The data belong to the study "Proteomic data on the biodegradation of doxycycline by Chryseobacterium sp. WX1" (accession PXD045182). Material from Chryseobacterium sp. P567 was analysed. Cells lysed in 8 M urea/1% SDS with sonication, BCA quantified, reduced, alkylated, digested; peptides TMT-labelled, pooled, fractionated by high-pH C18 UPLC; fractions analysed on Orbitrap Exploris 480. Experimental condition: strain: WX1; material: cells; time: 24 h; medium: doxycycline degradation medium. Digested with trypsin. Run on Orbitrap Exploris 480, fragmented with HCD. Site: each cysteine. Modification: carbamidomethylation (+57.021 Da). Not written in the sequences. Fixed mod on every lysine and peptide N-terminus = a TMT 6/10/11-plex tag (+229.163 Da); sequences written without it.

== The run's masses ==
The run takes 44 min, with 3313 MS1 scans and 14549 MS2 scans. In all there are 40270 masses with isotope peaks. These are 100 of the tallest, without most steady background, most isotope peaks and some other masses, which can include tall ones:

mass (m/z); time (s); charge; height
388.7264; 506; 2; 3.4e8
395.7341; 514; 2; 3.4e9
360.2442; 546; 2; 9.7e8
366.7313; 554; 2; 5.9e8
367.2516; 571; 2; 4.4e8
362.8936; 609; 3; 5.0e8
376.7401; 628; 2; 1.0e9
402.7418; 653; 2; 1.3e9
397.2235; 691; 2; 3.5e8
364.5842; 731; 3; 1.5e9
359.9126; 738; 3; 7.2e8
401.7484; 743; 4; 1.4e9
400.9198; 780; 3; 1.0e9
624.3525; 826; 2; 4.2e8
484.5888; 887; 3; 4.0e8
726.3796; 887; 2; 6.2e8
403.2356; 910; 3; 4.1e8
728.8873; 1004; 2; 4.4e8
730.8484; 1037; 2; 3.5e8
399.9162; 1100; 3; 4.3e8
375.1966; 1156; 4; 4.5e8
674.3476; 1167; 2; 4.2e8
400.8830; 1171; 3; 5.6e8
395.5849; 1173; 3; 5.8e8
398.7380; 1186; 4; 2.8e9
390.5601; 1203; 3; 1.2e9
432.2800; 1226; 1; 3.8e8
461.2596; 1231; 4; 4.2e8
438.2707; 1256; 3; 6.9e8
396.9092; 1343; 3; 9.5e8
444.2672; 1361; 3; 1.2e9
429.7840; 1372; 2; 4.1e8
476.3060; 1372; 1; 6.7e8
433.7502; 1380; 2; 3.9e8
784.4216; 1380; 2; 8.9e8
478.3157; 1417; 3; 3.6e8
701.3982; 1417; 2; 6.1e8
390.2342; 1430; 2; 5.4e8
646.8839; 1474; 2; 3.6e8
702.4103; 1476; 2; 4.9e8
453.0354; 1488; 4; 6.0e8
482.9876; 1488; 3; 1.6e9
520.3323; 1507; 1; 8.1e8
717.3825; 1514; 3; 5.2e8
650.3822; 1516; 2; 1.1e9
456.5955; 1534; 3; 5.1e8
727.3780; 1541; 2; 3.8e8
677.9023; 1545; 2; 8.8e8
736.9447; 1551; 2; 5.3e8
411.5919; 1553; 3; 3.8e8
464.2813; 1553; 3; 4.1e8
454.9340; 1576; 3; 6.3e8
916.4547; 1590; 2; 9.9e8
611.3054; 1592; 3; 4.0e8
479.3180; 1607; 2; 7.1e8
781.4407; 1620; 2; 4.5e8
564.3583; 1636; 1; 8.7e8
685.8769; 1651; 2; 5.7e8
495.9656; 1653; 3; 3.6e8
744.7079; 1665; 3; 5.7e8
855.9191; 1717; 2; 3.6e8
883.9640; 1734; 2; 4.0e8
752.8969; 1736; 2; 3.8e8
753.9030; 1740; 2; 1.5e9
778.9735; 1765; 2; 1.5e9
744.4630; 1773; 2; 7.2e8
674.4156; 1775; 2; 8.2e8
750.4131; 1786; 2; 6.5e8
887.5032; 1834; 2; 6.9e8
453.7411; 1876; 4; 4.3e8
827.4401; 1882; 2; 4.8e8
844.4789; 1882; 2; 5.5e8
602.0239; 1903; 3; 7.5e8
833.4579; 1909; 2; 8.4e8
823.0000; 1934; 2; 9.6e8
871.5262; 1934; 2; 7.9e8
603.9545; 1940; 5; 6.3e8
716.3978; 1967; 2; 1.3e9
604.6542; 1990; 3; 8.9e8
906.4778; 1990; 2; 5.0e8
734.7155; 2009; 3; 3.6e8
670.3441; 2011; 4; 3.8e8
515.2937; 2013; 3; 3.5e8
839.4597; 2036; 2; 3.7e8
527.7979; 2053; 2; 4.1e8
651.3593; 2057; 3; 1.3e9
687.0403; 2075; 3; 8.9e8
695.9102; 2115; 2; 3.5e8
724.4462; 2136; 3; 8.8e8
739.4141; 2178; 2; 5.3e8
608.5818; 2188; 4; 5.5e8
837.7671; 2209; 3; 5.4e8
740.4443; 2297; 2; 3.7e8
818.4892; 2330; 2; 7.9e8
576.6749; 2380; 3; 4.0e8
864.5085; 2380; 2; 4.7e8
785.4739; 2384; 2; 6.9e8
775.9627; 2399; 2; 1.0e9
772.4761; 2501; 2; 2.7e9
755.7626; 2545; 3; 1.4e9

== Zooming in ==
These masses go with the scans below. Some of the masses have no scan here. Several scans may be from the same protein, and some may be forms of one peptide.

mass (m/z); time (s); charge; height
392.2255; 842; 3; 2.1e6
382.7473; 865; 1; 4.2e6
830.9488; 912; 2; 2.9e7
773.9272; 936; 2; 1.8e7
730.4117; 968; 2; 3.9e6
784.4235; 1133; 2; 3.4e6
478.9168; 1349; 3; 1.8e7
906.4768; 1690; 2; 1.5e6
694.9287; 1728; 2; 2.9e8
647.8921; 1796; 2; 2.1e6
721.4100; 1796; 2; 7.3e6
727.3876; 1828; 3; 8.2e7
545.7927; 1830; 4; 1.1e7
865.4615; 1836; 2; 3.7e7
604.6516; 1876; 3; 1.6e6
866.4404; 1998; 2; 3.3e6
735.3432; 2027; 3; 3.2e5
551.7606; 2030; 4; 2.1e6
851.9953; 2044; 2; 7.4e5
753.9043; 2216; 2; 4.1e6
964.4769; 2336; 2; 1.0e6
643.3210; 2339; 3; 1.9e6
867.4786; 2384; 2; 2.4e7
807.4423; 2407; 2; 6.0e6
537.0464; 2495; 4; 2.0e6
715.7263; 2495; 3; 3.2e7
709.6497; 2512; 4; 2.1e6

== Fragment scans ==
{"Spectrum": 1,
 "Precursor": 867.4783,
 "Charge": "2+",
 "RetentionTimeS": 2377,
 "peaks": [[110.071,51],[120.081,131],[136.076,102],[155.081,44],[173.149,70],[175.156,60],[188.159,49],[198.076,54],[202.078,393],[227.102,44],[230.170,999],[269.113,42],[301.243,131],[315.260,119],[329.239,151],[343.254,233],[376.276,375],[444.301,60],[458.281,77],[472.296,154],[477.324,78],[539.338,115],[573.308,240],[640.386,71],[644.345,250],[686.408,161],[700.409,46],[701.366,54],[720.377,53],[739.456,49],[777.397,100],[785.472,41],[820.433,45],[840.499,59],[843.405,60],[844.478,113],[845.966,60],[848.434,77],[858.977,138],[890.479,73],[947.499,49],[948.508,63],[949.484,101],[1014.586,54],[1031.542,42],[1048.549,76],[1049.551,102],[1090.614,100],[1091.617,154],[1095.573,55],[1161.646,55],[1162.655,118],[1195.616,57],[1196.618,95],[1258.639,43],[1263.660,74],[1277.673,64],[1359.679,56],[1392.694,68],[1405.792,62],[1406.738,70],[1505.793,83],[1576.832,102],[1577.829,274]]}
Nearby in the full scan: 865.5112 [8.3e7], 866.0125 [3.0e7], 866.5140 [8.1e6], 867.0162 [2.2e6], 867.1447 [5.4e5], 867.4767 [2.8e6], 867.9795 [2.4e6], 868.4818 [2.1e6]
Likeliest peptide: VEDFGIGFYTK
Reliability: 0.99
Protein: NH(3)-dependent NAD(+) synthetase (nadE, A0A411DJC9, Chryseobacterium indologenes)
Fragment ions: {"120.08": "imm(F)", "136.08": "imm(Y)", "230.17": "tag ion", "301.24": "a1+", "329.24": "b1+", "376.28": "y1+", "458.28": "b2+", "477.32": "y2+", "573.31": "b3+", "640.39": "y3+", "720.38": "b4+", "777.40": "b5+", "844.48": "y5+", "890.48": "b6+", "947.50": "b7+", "1014.59": "y7+", "1161.65": "y8+"}

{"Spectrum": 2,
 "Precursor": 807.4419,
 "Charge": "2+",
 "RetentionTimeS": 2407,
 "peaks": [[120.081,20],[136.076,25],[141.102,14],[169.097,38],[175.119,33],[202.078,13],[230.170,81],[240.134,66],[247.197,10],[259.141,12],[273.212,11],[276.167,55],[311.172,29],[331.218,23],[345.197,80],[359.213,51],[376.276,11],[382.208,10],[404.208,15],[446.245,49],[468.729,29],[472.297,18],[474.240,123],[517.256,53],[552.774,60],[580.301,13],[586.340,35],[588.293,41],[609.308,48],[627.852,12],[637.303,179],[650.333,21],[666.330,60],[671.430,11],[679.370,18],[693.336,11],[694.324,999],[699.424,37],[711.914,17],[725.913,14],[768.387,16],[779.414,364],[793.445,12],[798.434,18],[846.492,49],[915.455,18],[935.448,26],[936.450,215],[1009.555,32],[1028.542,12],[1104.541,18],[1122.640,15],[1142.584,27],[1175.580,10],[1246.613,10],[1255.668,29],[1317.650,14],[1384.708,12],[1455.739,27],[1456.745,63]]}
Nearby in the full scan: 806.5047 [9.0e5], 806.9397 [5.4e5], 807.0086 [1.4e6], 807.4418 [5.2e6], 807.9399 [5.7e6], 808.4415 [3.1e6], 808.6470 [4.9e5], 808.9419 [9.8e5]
Likeliest peptide: EINLFYLSETR
Reliability: 0.99
Protein: Putative cysteine ligase BshC (bshC, A0A0N0ZVP9, Chryseobacterium indologenes)
Fragment ions: {"120.08": "imm(F)", "136.08": "imm(Y)", "175.12": "y1+", "230.17": "tag ion", "259.14": "y2-NH3+", "276.17": "y2+", "331.22": "a1+", "359.21": "b1+", "472.30": "b2+", "586.34": "b3+", "588.29": "y5-NH3+", "671.43": "a4+", "699.42": "b4+", "768.39": "y6+", "798.43": "prec-H2O++", "846.49": "b5+", "915.46": "y7+", "1009.56": "b6+", "1028.54": "y8+", "1122.64": "b7+", "1142.58": "y9+", "1255.67": "y10+"}

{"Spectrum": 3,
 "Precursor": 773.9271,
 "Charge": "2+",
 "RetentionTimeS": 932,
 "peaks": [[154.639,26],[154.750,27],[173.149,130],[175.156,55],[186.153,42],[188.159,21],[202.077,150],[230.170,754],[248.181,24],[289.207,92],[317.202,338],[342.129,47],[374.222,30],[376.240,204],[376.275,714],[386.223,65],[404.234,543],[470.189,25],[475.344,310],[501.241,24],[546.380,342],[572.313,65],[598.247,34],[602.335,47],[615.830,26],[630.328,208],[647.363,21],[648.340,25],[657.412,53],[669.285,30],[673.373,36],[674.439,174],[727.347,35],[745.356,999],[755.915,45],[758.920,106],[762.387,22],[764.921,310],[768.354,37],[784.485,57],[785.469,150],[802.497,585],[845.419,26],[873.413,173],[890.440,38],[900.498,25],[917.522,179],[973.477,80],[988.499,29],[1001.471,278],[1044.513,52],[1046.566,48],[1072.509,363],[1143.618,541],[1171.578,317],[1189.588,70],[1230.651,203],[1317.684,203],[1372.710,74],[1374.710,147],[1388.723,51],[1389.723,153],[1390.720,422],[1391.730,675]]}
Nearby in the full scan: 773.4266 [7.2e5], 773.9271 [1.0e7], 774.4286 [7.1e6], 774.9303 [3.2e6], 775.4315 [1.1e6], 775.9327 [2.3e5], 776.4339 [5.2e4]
Likeliest peptide: SSPEDQQAVK
Reliability: 0.99
Protein: YtxH domain-containing protein (EG352_04570, A0A1Z3W0W3, Chryseobacterium indologenes)
Fragment ions: {"230.17": "tag ion", "289.21": "a1+", "317.20": "b1+", "342.13": "internal PED", "376.24": "a2+", "376.28": "y1+", "386.22": "b2-H2O+", "404.23": "b2+", "470.19": "internal PEDQ", "475.34": "y2+", "546.38": "y3+", "572.31": "y8++", "598.25": "internal PEDQQ", "602.34": "a4+", "615.83": "y9++", "630.33": "b4+", "657.41": "y4-NH3+", "669.29": "internal PEDQQA", "674.44": "y4+", "727.35": "b5-H2O+", "745.36": "b5+", "764.92": "prec-H2O++", "785.47": "y5-NH3+", "802.50": "y5+", "845.42": "a6+", "873.41": "b6+", "900.50": "y6-NH3+", "917.52": "y6+", "973.48": "a7+", "1001.47": "b7+", "1044.51": "a8+", "1046.57": "y7+", "1072.51": "b8+", "1143.62": "y8+", "1171.58": "b9+", "1230.65": "y9+"}

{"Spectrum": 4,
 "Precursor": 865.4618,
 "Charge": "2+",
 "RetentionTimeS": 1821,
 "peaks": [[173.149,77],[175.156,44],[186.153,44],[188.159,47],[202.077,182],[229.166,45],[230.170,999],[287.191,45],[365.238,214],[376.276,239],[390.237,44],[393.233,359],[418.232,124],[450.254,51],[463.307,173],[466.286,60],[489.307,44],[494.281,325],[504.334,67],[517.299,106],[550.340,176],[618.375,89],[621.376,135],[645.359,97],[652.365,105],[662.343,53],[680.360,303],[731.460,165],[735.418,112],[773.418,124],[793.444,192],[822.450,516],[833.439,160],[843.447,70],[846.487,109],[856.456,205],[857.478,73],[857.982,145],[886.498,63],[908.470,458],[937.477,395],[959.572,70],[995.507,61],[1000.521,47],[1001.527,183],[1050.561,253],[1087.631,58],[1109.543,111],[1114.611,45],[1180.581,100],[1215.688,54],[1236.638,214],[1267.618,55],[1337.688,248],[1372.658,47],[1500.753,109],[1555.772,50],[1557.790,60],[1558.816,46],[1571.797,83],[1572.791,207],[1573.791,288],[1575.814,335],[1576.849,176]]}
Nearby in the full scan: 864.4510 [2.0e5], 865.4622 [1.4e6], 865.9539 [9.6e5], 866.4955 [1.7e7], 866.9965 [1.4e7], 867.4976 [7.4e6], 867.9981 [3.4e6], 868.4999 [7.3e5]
Likeliest peptide: YTWIDSNASSK
Reliability: 0.99
Protein: Uncharacterized protein (EG352_08000, A0AAD0YW11, Chryseobacterium indologenes)
Fragment ions: {"230.17": "tag ion", "365.24": "a1+", "376.28": "y1+", "393.23": "b1+", "463.31": "y2+", "466.29": "a2+", "494.28": "b2+", "550.34": "y3+", "621.38": "y4+", "652.37": "a3+", "662.34": "b3-H2O+", "680.36": "b3+", "735.42": "y5+", "793.44": "b4+", "822.45": "y6+", "856.46": "prec-H2O++", "908.47": "b5+", "937.48": "y7+", "995.51": "b6+", "1050.56": "y8+", "1109.54": "b7+", "1180.58": "b8+", "1236.64": "y9+", "1267.62": "b9+", "1337.69": "y10+"}

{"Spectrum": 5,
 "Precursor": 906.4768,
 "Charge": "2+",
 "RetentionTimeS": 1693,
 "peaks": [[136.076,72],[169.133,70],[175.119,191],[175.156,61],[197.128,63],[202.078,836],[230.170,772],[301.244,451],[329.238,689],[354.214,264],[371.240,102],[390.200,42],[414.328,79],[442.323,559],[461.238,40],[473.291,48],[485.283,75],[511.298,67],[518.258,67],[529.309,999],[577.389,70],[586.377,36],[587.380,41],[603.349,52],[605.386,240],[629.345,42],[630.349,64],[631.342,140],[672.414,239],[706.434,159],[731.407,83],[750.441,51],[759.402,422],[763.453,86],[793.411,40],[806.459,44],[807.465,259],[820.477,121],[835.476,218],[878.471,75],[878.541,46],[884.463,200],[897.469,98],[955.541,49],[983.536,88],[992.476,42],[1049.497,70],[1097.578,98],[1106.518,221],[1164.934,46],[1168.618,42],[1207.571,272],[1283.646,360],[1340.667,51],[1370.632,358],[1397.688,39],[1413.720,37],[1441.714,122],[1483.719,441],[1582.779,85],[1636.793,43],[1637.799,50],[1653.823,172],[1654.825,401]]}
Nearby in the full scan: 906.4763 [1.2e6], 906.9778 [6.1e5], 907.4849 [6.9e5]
Likeliest peptide: VLYTGGYNADGTPVR
Reliability: 0.99
Protein: SusC/RagA family TonB-linked outer membrane protein (AOB46_00940, A0A0N0ZYJ0, Chryseobacterium indologenes)
Fragment ions: {"136.08": "imm(Y)", "169.13": "internal PV-CO", "175.12": "y1+", "197.13": "internal PV", "230.17": "tag ion", "301.24": "a1+", "329.24": "b1+", "354.21": "y3-NH3+", "371.24": "y3+", "414.33": "a2+", "442.32": "b2+", "511.30": "y5-H2O+", "529.31": "y5+", "577.39": "a3+", "587.38": "b3-H2O+", "605.39": "b3+", "706.43": "b4+", "763.45": "b5+", "820.48": "b6+", "897.47": "prec-H2O++", "955.54": "a7+", "983.54": "b7+", "992.48": "y9+", "1049.50": "y10+", "1097.58": "b8+", "1106.52": "y11+", "1168.62": "b9+", "1207.57": "y12+", "1283.65": "b10+", "1340.67": "b11+", "1370.63": "y13+", "1413.72": "a12+", "1441.71": "b12+", "1483.72": "y14+"}

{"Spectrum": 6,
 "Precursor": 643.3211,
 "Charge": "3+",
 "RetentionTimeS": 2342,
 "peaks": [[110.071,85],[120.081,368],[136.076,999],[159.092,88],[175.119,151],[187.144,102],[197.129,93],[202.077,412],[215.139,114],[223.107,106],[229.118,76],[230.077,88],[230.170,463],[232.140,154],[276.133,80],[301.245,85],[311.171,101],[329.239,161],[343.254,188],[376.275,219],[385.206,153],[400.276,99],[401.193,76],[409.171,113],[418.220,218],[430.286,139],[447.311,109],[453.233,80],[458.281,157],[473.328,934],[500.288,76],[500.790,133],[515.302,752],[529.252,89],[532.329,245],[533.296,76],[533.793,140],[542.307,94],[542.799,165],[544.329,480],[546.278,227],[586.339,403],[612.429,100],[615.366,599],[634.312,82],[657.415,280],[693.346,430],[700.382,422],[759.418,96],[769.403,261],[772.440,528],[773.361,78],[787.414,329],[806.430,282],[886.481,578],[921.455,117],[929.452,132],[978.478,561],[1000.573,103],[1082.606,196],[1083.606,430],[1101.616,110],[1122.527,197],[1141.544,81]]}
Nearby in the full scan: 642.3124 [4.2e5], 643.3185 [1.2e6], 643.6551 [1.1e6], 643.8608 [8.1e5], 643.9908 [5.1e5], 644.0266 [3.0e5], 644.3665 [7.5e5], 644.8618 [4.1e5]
Likeliest peptide: VADANSYGDLFQWGR
Reliability: 0.99
Protein: T9SS type A sorting domain-containing protein (EU348_13510, A0A411DP44, Chryseobacterium indologenes)
Fragment ions: {"120.08": "imm(F)", "136.08": "imm(Y)", "159.09": "imm(W)", "175.12": "y1+", "229.12": "internal DL", "230.17": "tag ion", "232.14": "y2+", "276.13": "internal FQ", "301.25": "a1+", "329.24": "b1+", "400.28": "b2+", "401.19": "y3-NH3+", "418.22": "y3+", "515.30": "b3+", "529.25": "y4-NH3+", "546.28": "y4+", "586.34": "b4+", "693.35": "y5+", "700.38": "b5+", "759.42": "a6+", "769.40": "b6-H2O+", "787.41": "b6+", "806.43": "y6+", "921.46": "y7+", "978.48": "y8+", "1122.53": "b9+", "1141.54": "y9+"}

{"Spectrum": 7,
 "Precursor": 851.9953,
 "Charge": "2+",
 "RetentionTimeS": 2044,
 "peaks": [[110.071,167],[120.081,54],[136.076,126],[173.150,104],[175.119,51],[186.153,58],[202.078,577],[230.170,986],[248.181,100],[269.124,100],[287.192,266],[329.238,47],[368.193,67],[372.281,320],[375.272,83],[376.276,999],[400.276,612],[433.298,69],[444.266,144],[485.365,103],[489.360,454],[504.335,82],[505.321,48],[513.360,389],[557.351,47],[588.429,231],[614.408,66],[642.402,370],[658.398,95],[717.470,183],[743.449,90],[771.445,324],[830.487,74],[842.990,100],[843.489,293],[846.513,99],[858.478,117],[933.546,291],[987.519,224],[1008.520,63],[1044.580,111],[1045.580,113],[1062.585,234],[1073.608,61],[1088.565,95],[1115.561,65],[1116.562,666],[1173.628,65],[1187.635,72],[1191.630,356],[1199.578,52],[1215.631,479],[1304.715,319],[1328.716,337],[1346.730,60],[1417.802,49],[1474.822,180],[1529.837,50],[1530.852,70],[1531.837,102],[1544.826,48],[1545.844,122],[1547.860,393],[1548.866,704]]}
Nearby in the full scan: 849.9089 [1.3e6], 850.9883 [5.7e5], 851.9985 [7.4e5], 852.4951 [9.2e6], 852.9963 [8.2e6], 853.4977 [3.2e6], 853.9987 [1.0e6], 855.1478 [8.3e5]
Likeliest peptide: VDITPEEIAEK with an M+1 precursor
Reliability: 0.40
Protein: Insulinase family protein (EU348_15440, A0A411DQ42, Chryseobacterium indologenes), if the peptide is right
Fragment ions: {"230.17": "tag ion", "329.24": "b1+", "376.28": "y1+", "444.27": "b2+", "505.32": "y2+", "557.35": "b3+", "658.40": "b4+", "1044.58": "y7+", "1045.58": "y7+ M+1"}

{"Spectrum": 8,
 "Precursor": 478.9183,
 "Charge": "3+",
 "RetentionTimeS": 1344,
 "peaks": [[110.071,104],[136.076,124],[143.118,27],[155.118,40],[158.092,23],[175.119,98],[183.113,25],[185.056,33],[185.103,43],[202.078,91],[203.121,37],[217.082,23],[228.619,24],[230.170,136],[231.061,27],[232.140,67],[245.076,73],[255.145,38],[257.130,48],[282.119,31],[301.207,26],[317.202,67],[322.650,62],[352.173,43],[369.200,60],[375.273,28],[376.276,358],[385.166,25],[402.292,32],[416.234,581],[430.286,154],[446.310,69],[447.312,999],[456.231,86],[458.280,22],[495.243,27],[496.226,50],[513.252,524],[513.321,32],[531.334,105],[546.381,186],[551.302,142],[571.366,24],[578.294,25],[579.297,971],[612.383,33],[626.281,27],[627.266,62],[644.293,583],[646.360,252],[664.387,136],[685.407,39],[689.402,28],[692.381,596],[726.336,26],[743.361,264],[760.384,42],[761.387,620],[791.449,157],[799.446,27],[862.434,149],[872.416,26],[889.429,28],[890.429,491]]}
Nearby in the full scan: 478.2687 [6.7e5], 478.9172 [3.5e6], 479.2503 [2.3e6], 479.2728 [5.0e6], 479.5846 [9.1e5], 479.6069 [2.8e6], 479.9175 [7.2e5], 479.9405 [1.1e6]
Likeliest peptide: ADYIVMGSHGR
Reliability: 0.99
Protein: Universal stress protein (EU348_05550, A0A411DJZ1, Chryseobacterium indologenes)
Fragment ions: {"110.07": "imm(H)", "136.08": "imm(Y)", "158.09": "y1-NH3+", "175.12": "y1+", "185.10": "y3++", "228.62": "y4++", "230.17": "tag ion", "232.14": "y2+", "257.13": "y5++", "282.12": "internal GSH", "301.21": "b1+", "322.65": "y6++", "352.17": "y3-NH3+", "369.20": "y3+", "416.23": "b2+", "456.23": "y4+", "495.24": "y5-H2O+", "496.23": "y5-NH3+", "513.25": "y5+", "551.30": "a3+", "579.30": "b3+", "626.28": "y6-H2O+", "627.27": "y6-NH3+", "644.29": "y6+", "664.39": "a4+", "692.38": "b4+", "726.34": "y7-NH3+", "743.36": "y7+", "791.45": "b5+"}

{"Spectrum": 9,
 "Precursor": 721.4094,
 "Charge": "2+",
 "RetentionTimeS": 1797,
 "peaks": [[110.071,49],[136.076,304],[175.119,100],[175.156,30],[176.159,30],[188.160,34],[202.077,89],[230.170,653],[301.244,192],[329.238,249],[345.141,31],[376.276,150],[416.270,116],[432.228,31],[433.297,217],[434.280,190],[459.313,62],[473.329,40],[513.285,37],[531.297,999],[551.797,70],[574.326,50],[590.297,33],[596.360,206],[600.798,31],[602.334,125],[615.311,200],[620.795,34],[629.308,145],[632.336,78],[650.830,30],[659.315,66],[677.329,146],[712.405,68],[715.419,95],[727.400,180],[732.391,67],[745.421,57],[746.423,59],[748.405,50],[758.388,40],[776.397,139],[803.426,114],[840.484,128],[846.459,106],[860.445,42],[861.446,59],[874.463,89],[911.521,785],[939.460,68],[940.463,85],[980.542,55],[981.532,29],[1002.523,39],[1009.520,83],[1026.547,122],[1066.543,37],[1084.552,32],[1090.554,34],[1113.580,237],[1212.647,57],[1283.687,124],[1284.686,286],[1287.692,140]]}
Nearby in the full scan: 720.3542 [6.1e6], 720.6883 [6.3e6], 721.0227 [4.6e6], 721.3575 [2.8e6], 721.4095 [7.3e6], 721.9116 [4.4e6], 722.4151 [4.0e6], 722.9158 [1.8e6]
Likeliest peptide: VSN[+0.9840]ALMYGK
Reliability: 0.99
Protein: Insulinase family protein (EU348_15440, A0A411DQ42, Chryseobacterium indologenes)
Fragment ions: {"136.08": "imm(Y)", "230.17": "tag ion", "301.24": "a1+", "329.24": "b1+", "376.28": "y1+", "416.27": "b2+", "433.30": "y2+", "513.29": "b3-H2O+", "531.30": "b3+", "596.36": "y3+", "602.33": "b4+", "712.41": "prec-H2O++", "715.42": "b5+", "727.40": "y4+", "840.48": "y5+", "846.46": "b6+", "911.52": "y6+", "981.53": "a7+", "1009.52": "b7+", "1026.55": "y7+", "1066.54": "b8+", "1113.58": "y8+"}

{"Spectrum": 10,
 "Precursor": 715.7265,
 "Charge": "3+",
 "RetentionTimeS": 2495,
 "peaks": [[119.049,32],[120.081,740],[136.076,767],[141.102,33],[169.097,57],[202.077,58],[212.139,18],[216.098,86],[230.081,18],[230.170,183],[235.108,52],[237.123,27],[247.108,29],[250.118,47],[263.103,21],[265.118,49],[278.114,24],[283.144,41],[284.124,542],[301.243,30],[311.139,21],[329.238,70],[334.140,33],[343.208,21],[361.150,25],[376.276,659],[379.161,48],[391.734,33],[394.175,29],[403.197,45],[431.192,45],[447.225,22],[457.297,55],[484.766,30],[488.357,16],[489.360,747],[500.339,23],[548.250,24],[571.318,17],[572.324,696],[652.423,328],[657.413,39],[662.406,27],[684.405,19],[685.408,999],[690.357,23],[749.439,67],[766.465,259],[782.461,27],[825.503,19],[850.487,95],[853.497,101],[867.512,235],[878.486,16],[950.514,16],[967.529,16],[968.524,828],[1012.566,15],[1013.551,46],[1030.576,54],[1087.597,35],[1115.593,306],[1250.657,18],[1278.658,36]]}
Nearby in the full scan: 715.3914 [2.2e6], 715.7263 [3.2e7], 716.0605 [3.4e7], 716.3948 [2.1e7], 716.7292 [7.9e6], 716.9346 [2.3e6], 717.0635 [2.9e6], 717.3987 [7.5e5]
Likeliest peptide: VQDLPADFYTNYLK
Reliability: 0.99
Protein: Insulinase family protein (EU348_15440, A0A411DQ42, Chryseobacterium indologenes)
Fragment ions: {"120.08": "imm(F)", "136.08": "imm(Y)", "141.10": "internal PA-CO", "169.10": "internal PA", "216.10": "internal TN", "230.17": "tag ion", "235.11": "internal DF-CO", "237.12": "internal YT-CO", "247.11": "internal YT-H2O", "250.12": "internal NY-CO", "263.10": "internal DF", "265.12": "internal YT", "278.11": "internal NY", "283.14": "internal FY-CO", "284.12": "internal PAD", "301.24": "a1+", "311.14": "internal FY", "329.24": "b1+", "334.14": "internal ADF", "361.15": "internal YTN-H2O", "376.28": "y1+", "379.16": "internal YTN", "431.19": "internal PADF", "457.30": "b2+", "489.36": "y2+", "572.32": "b3+", "652.42": "y3+", "657.41": "a4+", "685.41": "b4+", "749.44": "y4-NH3+", "766.47": "y4+", "782.46": "b5+", "825.50": "a6+", "850.49": "y5-NH3+", "853.50": "b6+", "867.51": "y5+", "950.51": "b7-H2O+", "968.52": "b7+", "1012.57": "y6-H2O+", "1013.55": "y6-NH3+", "1030.58": "y6+", "1087.60": "a8+", "1115.59": "b8+", "1250.66": "a9+", "1278.66": "b9+"}

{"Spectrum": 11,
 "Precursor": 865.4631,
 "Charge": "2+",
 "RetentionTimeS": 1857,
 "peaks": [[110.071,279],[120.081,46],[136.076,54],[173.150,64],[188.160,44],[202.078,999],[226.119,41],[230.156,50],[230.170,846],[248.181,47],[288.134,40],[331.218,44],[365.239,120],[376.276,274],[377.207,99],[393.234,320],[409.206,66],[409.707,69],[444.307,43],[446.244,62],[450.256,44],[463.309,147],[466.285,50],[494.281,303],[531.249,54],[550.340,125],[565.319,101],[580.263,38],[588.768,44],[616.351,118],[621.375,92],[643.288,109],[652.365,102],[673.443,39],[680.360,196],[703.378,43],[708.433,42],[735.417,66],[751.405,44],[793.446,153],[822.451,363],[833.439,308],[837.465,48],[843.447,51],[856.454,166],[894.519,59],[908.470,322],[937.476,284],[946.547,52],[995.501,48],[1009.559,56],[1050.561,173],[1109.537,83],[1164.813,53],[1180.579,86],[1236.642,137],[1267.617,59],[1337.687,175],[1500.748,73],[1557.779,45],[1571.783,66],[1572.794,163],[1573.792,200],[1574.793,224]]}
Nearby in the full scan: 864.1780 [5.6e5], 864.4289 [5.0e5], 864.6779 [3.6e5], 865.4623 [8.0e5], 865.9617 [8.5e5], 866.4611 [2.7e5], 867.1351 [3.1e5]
Same precursor as scan 4. Recurring here: scan 4's y3+, y4+, y5+, y6+, y7+, y8+, y9+ and y10+.
Likeliest peptide: YTWIDSNASSK
Reliability: 0.99
Protein: Uncharacterized protein (EG352_08000, A0AAD0YW11, Chryseobacterium indologenes)
Fragment ions: {"136.08": "imm(Y)", "230.17": "tag ion", "288.13": "internal TW", "365.24": "a1+", "376.28": "y1+", "393.23": "b1+", "463.31": "y2+", "466.29": "a2+", "494.28": "b2+", "550.34": "y3+", "621.38": "y4+", "652.37": "a3+", "680.36": "b3+", "735.42": "y5+", "793.45": "b4+", "822.45": "y6+", "856.45": "prec-H2O++", "908.47": "b5+", "937.48": "y7+", "995.50": "b6+", "1050.56": "y8+", "1109.54": "b7+", "1180.58": "b8+", "1236.64": "y9+", "1267.62": "b9+", "1337.69": "y10+"}

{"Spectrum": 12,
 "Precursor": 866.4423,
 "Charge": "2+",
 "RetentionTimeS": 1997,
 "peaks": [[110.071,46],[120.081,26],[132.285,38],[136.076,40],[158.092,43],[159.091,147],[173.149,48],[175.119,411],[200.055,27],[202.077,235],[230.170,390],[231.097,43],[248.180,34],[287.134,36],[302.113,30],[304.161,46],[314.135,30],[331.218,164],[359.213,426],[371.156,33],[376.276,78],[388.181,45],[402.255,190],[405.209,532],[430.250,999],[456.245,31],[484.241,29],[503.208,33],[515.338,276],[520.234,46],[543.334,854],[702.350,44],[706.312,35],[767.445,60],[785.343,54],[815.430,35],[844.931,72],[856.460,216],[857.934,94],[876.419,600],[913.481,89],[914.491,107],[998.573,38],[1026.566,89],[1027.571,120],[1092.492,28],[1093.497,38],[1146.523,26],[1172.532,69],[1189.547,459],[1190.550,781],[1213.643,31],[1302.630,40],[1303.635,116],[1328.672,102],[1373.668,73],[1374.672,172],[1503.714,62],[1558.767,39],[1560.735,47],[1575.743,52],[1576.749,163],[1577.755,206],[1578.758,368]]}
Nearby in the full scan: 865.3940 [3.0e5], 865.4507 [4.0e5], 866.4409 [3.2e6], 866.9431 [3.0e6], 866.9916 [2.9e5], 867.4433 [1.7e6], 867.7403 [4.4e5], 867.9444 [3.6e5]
Likeliest peptide: EAIPTDGLWDTER
Reliability: 0.99
Protein: NH(3)-dependent NAD(+) synthetase (nadE, A0A411DJC9, Chryseobacterium indologenes)
Fragment ions: {"158.09": "y1-NH3+", "159.09": "imm(W)", "175.12": "y1+", "230.17": "tag ion", "231.10": "internal TE", "287.13": "y2-NH3+", "302.11": "internal WD", "304.16": "y2+", "314.14": "internal PTD", "331.22": "a1+", "359.21": "b1+", "371.16": "internal PTDG", "388.18": "y3-NH3+", "402.26": "a2+", "405.21": "y3+", "430.25": "b2+", "484.24": "internal PTDGL", "503.21": "y4-NH3+", "515.34": "a3+", "520.23": "y4+", "543.33": "b3+", "706.31": "y5+", "856.46": "b6+", "857.93": "prec-NH3++", "876.42": "y7+", "913.48": "b7+", "998.57": "a8+", "1026.57": "b8+", "1092.49": "y9+", "1093.50": "y9+ M+1", "1189.55": "y10+", "1302.63": "y11+", "1373.67": "y12+"}

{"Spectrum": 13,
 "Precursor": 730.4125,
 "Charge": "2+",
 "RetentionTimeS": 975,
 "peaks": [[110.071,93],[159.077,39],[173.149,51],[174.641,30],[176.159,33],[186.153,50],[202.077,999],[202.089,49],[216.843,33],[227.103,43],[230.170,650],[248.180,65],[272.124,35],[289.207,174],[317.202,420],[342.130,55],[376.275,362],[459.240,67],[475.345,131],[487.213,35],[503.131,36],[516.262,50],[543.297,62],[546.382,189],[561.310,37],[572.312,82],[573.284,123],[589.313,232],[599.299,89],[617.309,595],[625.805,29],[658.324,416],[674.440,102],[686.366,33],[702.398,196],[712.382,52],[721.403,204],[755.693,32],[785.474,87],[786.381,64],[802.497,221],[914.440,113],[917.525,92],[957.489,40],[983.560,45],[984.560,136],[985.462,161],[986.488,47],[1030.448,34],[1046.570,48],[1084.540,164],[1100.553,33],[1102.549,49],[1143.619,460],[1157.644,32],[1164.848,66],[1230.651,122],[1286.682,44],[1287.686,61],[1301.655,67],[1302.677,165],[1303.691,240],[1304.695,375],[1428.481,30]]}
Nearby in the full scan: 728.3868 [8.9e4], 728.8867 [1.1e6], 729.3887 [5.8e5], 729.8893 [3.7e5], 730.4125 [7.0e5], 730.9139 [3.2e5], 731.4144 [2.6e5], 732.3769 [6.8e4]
Compared with scan 3, this peptide measures about 87.03 Da lighter. The peaks in common include scan 3's y2+, y3+, y4+, y5+, y6+, y7+, y8+ and y8++. Moved by the same mass: that scan's b4+ to 543.30 (b3+ here), b5+ to 658.32 (b4+ here), b6+ to 786.38 (b5+ here), b7+ to 914.44 (b6+ here), b9+ to 1084.54 (b8+ here).
Likeliest peptide: SPEDQQAVK
Reliability: 0.99
Protein: YtxH domain-containing protein (EG352_04570, A0A1Z3W0W3, Chryseobacterium indologenes)
Fragment ions: {"230.17": "tag ion", "289.21": "a1+", "317.20": "b1+", "342.13": "internal PED", "376.28": "y1+", "475.35": "y2+", "543.30": "b3+", "546.38": "y3+", "572.31": "y8++", "658.32": "b4+", "674.44": "y4+", "721.40": "prec-H2O++", "785.47": "y5-NH3+", "786.38": "b5+", "802.50": "y5+", "914.44": "b6+", "917.53": "y6+", "1046.57": "y7+", "1084.54": "b8+", "1143.62": "y8+"}

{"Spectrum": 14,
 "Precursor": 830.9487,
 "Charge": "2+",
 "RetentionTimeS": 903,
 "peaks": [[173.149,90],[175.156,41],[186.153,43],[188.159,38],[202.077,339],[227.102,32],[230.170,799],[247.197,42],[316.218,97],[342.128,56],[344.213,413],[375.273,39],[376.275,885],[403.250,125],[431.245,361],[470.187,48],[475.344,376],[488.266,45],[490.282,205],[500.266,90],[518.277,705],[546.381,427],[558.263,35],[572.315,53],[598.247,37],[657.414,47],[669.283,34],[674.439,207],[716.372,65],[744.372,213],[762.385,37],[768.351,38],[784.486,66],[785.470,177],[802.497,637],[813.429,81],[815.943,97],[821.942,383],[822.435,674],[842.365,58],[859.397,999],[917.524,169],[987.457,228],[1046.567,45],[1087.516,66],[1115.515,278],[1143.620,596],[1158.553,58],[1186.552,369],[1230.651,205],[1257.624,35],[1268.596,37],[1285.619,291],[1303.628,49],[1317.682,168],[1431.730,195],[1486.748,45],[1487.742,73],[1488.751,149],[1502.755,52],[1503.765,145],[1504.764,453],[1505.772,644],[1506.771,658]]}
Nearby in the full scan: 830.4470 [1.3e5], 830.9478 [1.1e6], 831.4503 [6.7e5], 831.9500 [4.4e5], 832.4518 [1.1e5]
Relative to scan 3, this peptide measures about 114.04 Da heavier. The peaks in common include that scan's y3+, y4+, y5+, y6+, y7+, y8+, y8++ and y9+. Shifted by that mass: scan 3's b1+ to 431.25 (b2+ here), b2+ to 518.28 (b3+ here), b4+ to 744.37 (b5+ here), b5+ to 859.40 (b6+ here), b6+ to 987.46 (b7+ here).
Likeliest peptide: NSSPEDQQAVK
Reliability: 0.99
Protein: YtxH domain-containing protein (EG352_04570, A0A1Z3W0W3, Chryseobacterium indologenes)
Fragment ions: {"227.10": "internal PE", "230.17": "tag ion", "316.22": "a1+", "342.13": "internal PED", "344.21": "b1+", "376.28": "y1+", "403.25": "a2+", "431.25": "b2+", "470.19": "internal PEDQ", "475.34": "y2+", "490.28": "a3+", "500.27": "b3-H2O+", "518.28": "b3+", "546.38": "y3+", "572.32": "y8++", "598.25": "internal PEDQQ", "657.41": "y4-NH3+", "669.28": "internal PEDQQA", "674.44": "y4+", "716.37": "a5+", "744.37": "b5+", "785.47": "y5-NH3+", "802.50": "y5+", "821.94": "prec-H2O++", "822.44": "prec-NH3++", "842.37": "b6-NH3+", "859.40": "b6+", "917.52": "y6+", "987.46": "b7+", "1046.57": "y7+", "1087.52": "a8+", "1115.52": "b8+", "1143.62": "y8+", "1158.55": "a9+", "1186.55": "b9+", "1230.65": "y9+", "1257.62": "a10+", "1268.60": "b10-NH3+", "1285.62": "b10+", "1317.68": "y10+"}

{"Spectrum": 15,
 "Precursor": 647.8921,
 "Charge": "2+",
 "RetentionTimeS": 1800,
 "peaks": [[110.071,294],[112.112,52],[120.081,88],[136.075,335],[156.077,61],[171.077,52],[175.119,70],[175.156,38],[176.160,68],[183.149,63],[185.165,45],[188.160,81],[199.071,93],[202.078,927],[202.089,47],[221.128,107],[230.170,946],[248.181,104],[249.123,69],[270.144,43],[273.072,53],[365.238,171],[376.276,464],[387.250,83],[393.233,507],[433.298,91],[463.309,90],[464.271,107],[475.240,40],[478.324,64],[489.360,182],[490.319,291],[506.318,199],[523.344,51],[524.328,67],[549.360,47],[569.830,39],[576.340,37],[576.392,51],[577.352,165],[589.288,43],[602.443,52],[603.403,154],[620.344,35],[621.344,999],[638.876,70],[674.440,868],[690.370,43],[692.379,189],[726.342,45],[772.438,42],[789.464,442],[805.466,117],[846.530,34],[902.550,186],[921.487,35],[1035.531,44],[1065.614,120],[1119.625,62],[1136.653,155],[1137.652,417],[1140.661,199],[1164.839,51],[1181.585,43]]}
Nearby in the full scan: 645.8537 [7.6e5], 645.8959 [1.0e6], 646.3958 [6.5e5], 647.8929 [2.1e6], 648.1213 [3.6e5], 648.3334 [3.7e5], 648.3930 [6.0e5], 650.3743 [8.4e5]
Likeliest peptide: YIN[+0.9840]AIGGK
Reliability: 0.99
Protein: Insulinase family protein (EU348_15440, A0A411DQ42, Chryseobacterium indologenes)
Fragment ions: {"136.08": "imm(Y)", "230.17": "tag ion", "365.24": "a1+", "376.28": "y1+", "393.23": "b1+", "433.30": "y2+", "478.32": "a2+", "490.32": "y3+", "506.32": "b2+", "603.40": "y4+", "621.34": "b3+", "674.44": "y5+", "692.38": "b4+", "772.44": "y6-NH3+", "789.46": "y6+", "805.47": "b5+", "902.55": "y7+"}

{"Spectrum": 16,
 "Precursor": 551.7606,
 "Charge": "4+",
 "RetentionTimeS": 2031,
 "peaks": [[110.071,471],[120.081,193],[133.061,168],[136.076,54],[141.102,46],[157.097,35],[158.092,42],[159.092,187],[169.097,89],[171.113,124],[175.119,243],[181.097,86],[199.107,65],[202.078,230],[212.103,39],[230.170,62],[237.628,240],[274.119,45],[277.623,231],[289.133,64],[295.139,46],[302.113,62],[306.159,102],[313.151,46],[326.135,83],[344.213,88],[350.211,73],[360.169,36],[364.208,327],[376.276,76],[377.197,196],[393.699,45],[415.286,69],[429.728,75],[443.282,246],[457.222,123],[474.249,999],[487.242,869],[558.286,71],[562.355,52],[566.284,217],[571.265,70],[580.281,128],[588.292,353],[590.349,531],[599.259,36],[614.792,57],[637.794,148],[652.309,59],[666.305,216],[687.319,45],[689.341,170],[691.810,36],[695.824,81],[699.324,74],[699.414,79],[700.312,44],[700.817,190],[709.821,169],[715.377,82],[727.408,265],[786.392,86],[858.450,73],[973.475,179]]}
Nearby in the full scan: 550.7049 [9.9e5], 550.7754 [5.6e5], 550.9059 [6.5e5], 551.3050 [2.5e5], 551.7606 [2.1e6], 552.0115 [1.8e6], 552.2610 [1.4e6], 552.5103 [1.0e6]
Likeliest peptide: NVFHMDWN[+0.9840]GSPTNPAMR
Reliability: 0.98
Protein: C-type cytochrome (EU348_13255, A0A411DP69, Chryseobacterium indologenes)
Fragment ions: {"110.07": "imm(H)", "120.08": "imm(F)", "141.10": "internal PA-CO", "158.09": "y1-NH3+", "159.09": "imm(W)", "169.10": "internal PA", "171.11": "internal PT-CO", "175.12": "y1+", "181.10": "internal PT-H2O", "199.11": "internal PT", "212.10": "internal NP", "230.17": "tag ion", "237.63": "y4++", "274.12": "internal DW-CO", "289.13": "y2-NH3+", "295.14": "internal PTN-H2O", "302.11": "internal DW", "306.16": "y2+", "313.15": "internal PTN", "344.21": "b1+", "360.17": "y3-NH3+", "364.21": "b4++", "377.20": "y3+", "393.70": "y7++", "415.29": "a2+", "429.73": "b5++", "443.28": "b2+", "457.22": "y4-NH3+", "474.25": "y4+", "487.24": "b6++", "562.36": "a3+", "571.27": "y5-NH3+", "580.28": "b7++", "588.29": "y5+", "590.35": "b3+", "637.79": "b8++", "666.31": "b9++", "689.34": "y6+", "699.41": "a4+", "700.82": "b10-H2O++", "709.82": "b10++", "727.41": "b4+", "786.39": "y7+", "858.45": "b5+", "973.48": "b6+"}

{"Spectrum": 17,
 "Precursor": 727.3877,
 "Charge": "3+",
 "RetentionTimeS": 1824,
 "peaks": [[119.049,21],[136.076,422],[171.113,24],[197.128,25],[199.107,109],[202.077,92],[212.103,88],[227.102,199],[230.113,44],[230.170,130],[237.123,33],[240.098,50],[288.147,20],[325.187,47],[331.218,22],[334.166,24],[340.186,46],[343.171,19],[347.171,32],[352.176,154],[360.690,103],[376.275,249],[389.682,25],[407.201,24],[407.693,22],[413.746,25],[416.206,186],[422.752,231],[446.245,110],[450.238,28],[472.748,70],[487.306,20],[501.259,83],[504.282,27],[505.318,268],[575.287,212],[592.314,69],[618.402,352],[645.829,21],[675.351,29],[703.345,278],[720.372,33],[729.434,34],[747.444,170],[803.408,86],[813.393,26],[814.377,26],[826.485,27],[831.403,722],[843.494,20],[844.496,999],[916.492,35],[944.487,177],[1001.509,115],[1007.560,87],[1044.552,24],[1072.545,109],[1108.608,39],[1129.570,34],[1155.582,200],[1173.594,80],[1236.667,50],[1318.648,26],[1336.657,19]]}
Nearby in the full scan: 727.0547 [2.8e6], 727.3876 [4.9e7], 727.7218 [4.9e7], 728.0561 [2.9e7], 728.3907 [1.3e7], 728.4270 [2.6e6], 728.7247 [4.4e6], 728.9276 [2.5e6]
Likeliest peptide: TDEQQIGATYPELEK
Reliability: 0.99
Protein: a variant or close relative of NH(3)-dependent NAD(+) synthetase (nadE, A0A411DJC9, Chryseobacterium indologenes)
Fragment ions: {"136.08": "imm(Y)", "171.11": "internal IG", "199.11": "internal PE-CO", "212.10": "internal GAT-H2O", "227.10": "internal PE", "230.11": "internal GAT", "230.17": "tag ion", "331.22": "b1+", "340.19": "internal PEL", "376.28": "y1+", "413.75": "y5-H2O++", "422.75": "y5++", "446.25": "b2+", "487.31": "y2-H2O+", "504.28": "y6++", "505.32": "y2+", "575.29": "b3+", "618.40": "y3+", "675.35": "a4+", "703.35": "b4+", "729.43": "y4-H2O+", "747.44": "y4+", "803.41": "a5+", "813.39": "b5-H2O+", "814.38": "b5-NH3+", "826.49": "y5-H2O+", "831.40": "b5+", "844.50": "y5+", "916.49": "a6+", "944.49": "b6+", "1001.51": "b7+", "1007.56": "y6+", "1044.55": "a8+", "1072.55": "b8+", "1108.61": "y7+", "1155.58": "b9-H2O+", "1173.59": "b9+", "1236.67": "y9+", "1318.65": "b10-H2O+", "1336.66": "b10+"}

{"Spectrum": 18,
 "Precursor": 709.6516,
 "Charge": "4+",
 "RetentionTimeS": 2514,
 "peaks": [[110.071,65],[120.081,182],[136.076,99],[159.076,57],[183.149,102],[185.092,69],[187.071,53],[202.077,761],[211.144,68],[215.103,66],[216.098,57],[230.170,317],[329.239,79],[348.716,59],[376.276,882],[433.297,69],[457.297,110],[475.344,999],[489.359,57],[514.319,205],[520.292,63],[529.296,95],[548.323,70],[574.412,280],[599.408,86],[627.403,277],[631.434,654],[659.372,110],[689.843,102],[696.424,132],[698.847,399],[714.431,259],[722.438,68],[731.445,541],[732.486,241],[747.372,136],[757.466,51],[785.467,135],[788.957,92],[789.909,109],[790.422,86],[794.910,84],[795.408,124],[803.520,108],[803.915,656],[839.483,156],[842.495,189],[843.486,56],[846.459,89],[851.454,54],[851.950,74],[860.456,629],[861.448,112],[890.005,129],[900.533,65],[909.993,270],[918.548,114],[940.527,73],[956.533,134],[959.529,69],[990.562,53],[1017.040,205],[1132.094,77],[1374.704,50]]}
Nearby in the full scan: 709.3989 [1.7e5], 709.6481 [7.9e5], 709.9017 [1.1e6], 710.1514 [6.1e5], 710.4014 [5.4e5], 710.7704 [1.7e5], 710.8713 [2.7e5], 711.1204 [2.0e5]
Likeliest peptide: no reliable match

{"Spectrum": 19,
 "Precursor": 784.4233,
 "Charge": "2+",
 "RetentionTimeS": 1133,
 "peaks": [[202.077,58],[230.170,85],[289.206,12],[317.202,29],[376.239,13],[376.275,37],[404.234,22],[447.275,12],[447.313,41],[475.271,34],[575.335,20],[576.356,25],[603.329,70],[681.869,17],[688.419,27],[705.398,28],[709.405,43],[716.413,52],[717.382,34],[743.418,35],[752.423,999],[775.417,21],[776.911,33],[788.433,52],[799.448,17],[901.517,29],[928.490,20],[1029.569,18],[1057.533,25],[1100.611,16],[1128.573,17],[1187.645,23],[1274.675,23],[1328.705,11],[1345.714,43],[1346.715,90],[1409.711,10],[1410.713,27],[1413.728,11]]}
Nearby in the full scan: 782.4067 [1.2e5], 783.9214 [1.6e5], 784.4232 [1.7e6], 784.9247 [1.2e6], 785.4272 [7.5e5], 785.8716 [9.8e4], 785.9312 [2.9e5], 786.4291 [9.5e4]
Likeliest peptide: SSAQLM[+15.9949]EEAK
Reliability: 0.99
Protein: Aspartate--tRNA ligase (aspS, A0A411DI37, Chryseobacterium indologenes)
Fragment ions: {"230.17": "tag ion", "289.21": "a1+", "317.20": "b1+", "376.24": "a2+", "376.28": "y1+", "404.23": "b2+", "447.28": "a3+", "447.31": "y2+", "475.27": "b3+", "575.34": "a4+", "576.36": "y3+", "603.33": "b4+", "688.42": "a5+", "705.40": "y4+", "716.41": "b5+", "752.42": "prec-CH4SO++", "775.42": "prec-H2O++", "788.43": "y5-CH4SO+", "799.45": "b6-CH4SO+", "901.52": "y6-CH4SO+", "928.49": "b7-CH4SO+", "1057.53": "b8-CH4SO+", "1100.61": "y8-CH4SO+", "1128.57": "b9-CH4SO+", "1187.65": "y9-CH4SO+"}

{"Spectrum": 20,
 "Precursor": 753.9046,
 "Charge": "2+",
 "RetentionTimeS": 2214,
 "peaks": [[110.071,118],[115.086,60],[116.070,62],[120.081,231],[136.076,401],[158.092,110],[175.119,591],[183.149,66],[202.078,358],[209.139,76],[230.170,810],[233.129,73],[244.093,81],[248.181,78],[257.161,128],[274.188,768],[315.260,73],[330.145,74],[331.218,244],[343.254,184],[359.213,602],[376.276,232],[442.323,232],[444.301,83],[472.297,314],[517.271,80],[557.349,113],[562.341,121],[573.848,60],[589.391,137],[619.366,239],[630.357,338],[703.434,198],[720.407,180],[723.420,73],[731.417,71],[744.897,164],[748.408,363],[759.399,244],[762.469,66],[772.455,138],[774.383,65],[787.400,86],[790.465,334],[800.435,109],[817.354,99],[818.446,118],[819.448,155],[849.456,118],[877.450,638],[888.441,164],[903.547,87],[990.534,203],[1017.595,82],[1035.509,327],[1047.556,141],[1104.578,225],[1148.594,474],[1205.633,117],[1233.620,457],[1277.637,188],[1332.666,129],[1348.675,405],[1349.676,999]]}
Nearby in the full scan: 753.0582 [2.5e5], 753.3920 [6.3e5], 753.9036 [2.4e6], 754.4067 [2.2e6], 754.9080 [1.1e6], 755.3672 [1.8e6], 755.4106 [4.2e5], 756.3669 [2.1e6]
Likeliest peptide: ELFEELGGEVR
Reliability: 0.99
Protein: L-2-hydroxyglutarate oxidase (EG352_10410, A0AAD1DUT1, Chryseobacterium indologenes)
Fragment ions: {"120.08": "imm(F)", "158.09": "y1-NH3+", "175.12": "y1+", "230.17": "tag ion", "244.09": "internal GGE", "257.16": "y2-NH3+", "274.19": "y2+", "331.22": "a1+", "359.21": "b1+", "444.30": "a2+", "472.30": "b2+", "517.27": "y5+", "619.37": "b3+", "630.36": "y6+", "744.90": "prec-H2O++", "748.41": "b4+", "759.40": "y7+", "849.46": "a5+", "877.45": "b5+", "888.44": "y8+", "990.53": "b6+", "1035.51": "y9+", "1047.56": "b7+", "1104.58": "b8+", "1148.59": "y10+", "1205.63": "a9+", "1233.62": "b9+"}

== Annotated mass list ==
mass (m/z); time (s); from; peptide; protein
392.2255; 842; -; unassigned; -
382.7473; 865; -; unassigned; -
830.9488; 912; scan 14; NSSPEDQQAVK; YtxH domain-containing protein (A0A1Z3W0W3)
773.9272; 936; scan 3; SSPEDQQAVK; YtxH domain-containing protein (A0A1Z3W0W3)
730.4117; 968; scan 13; SPEDQQAVK; YtxH domain-containing protein (A0A1Z3W0W3)
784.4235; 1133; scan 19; SSAQLM[+15.9949]EEAK; aspS
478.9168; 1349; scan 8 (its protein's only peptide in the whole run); ADYIVMGSHGR; Universal stress protein (A0A411DJZ1) (rests on one peptide)
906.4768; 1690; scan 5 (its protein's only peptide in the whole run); VLYTGGYNADGTPVR; SusC/RagA family TonB-linked outer membrane protein (A0A0N0ZYJ0) (rests on one peptide)
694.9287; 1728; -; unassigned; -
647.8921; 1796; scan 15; YIN[+0.9840]AIGGK; Insulinase family protein (A0A411DQ42)
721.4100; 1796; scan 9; VSN[+0.9840]ALMYGK; Insulinase family protein (A0A411DQ42)
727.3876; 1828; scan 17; TDEQQIGATYPELEK; a variant or close relative of nadE
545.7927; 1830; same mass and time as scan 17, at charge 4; TDEQQIGATYPELEK; a variant or close relative of nadE
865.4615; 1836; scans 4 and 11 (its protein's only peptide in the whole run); YTWIDSNASSK; Uncharacterized protein (A0AAD0YW11) (rests on one peptide)
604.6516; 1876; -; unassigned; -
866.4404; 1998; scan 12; EAIPTDGLWDTER; nadE
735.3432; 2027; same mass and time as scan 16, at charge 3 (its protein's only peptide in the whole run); NVFHMDWN[+0.9840]GSPTNPAMR; C-type cytochrome (A0A411DP69) (rests on one peptide)
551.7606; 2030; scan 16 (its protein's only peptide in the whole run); NVFHMDWN[+0.9840]GSPTNPAMR; C-type cytochrome (A0A411DP69) (rests on one peptide)
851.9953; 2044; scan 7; VDITPEEIAEK with an M+1 precursor (only a guess); Insulinase family protein (A0A411DQ42), if the peptide is right
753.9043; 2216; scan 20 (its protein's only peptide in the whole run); ELFEELGGEVR; L-2-hydroxyglutarate oxidase (A0AAD1DUT1) (rests on one peptide)
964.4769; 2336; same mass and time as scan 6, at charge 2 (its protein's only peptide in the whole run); VADANSYGDLFQWGR; T9SS type A sorting domain-containing protein (A0A411DP44) (rests on one peptide)
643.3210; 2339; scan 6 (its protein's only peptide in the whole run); VADANSYGDLFQWGR; T9SS type A sorting domain-containing protein (A0A411DP44) (rests on one peptide)
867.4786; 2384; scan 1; VEDFGIGFYTK; nadE
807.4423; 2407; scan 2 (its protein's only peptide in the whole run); EINLFYLSETR; bshC (rests on one peptide)
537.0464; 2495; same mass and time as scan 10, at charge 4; VQDLPADFYTNYLK; Insulinase family protein (A0A411DQ42)
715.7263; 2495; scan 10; VQDLPADFYTNYLK; Insulinase family protein (A0A411DQ42)
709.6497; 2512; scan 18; unassigned; -

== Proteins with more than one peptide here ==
- Scans 1, 12 and 17: 3 peptides of NH(3)-dependent NAD(+) synthetase (nadE, A0A411DJC9, Chryseobacterium indologenes) or of its close relatives.
- Scans 3, 13 and 14: 3 peptides of YtxH domain-containing protein (EG352_04570, A0A1Z3W0W3, Chryseobacterium indologenes). These scans cover residues 24-34 of its 78 residues.
- Scans 9, 10 and 15: 3 peptides of Insulinase family protein (EU348_15440, A0A411DQ42, Chryseobacterium indologenes). These scans cover residues 176-184, 399-412 and 488-495 of its 681 residues. Scan 7 may belong here too.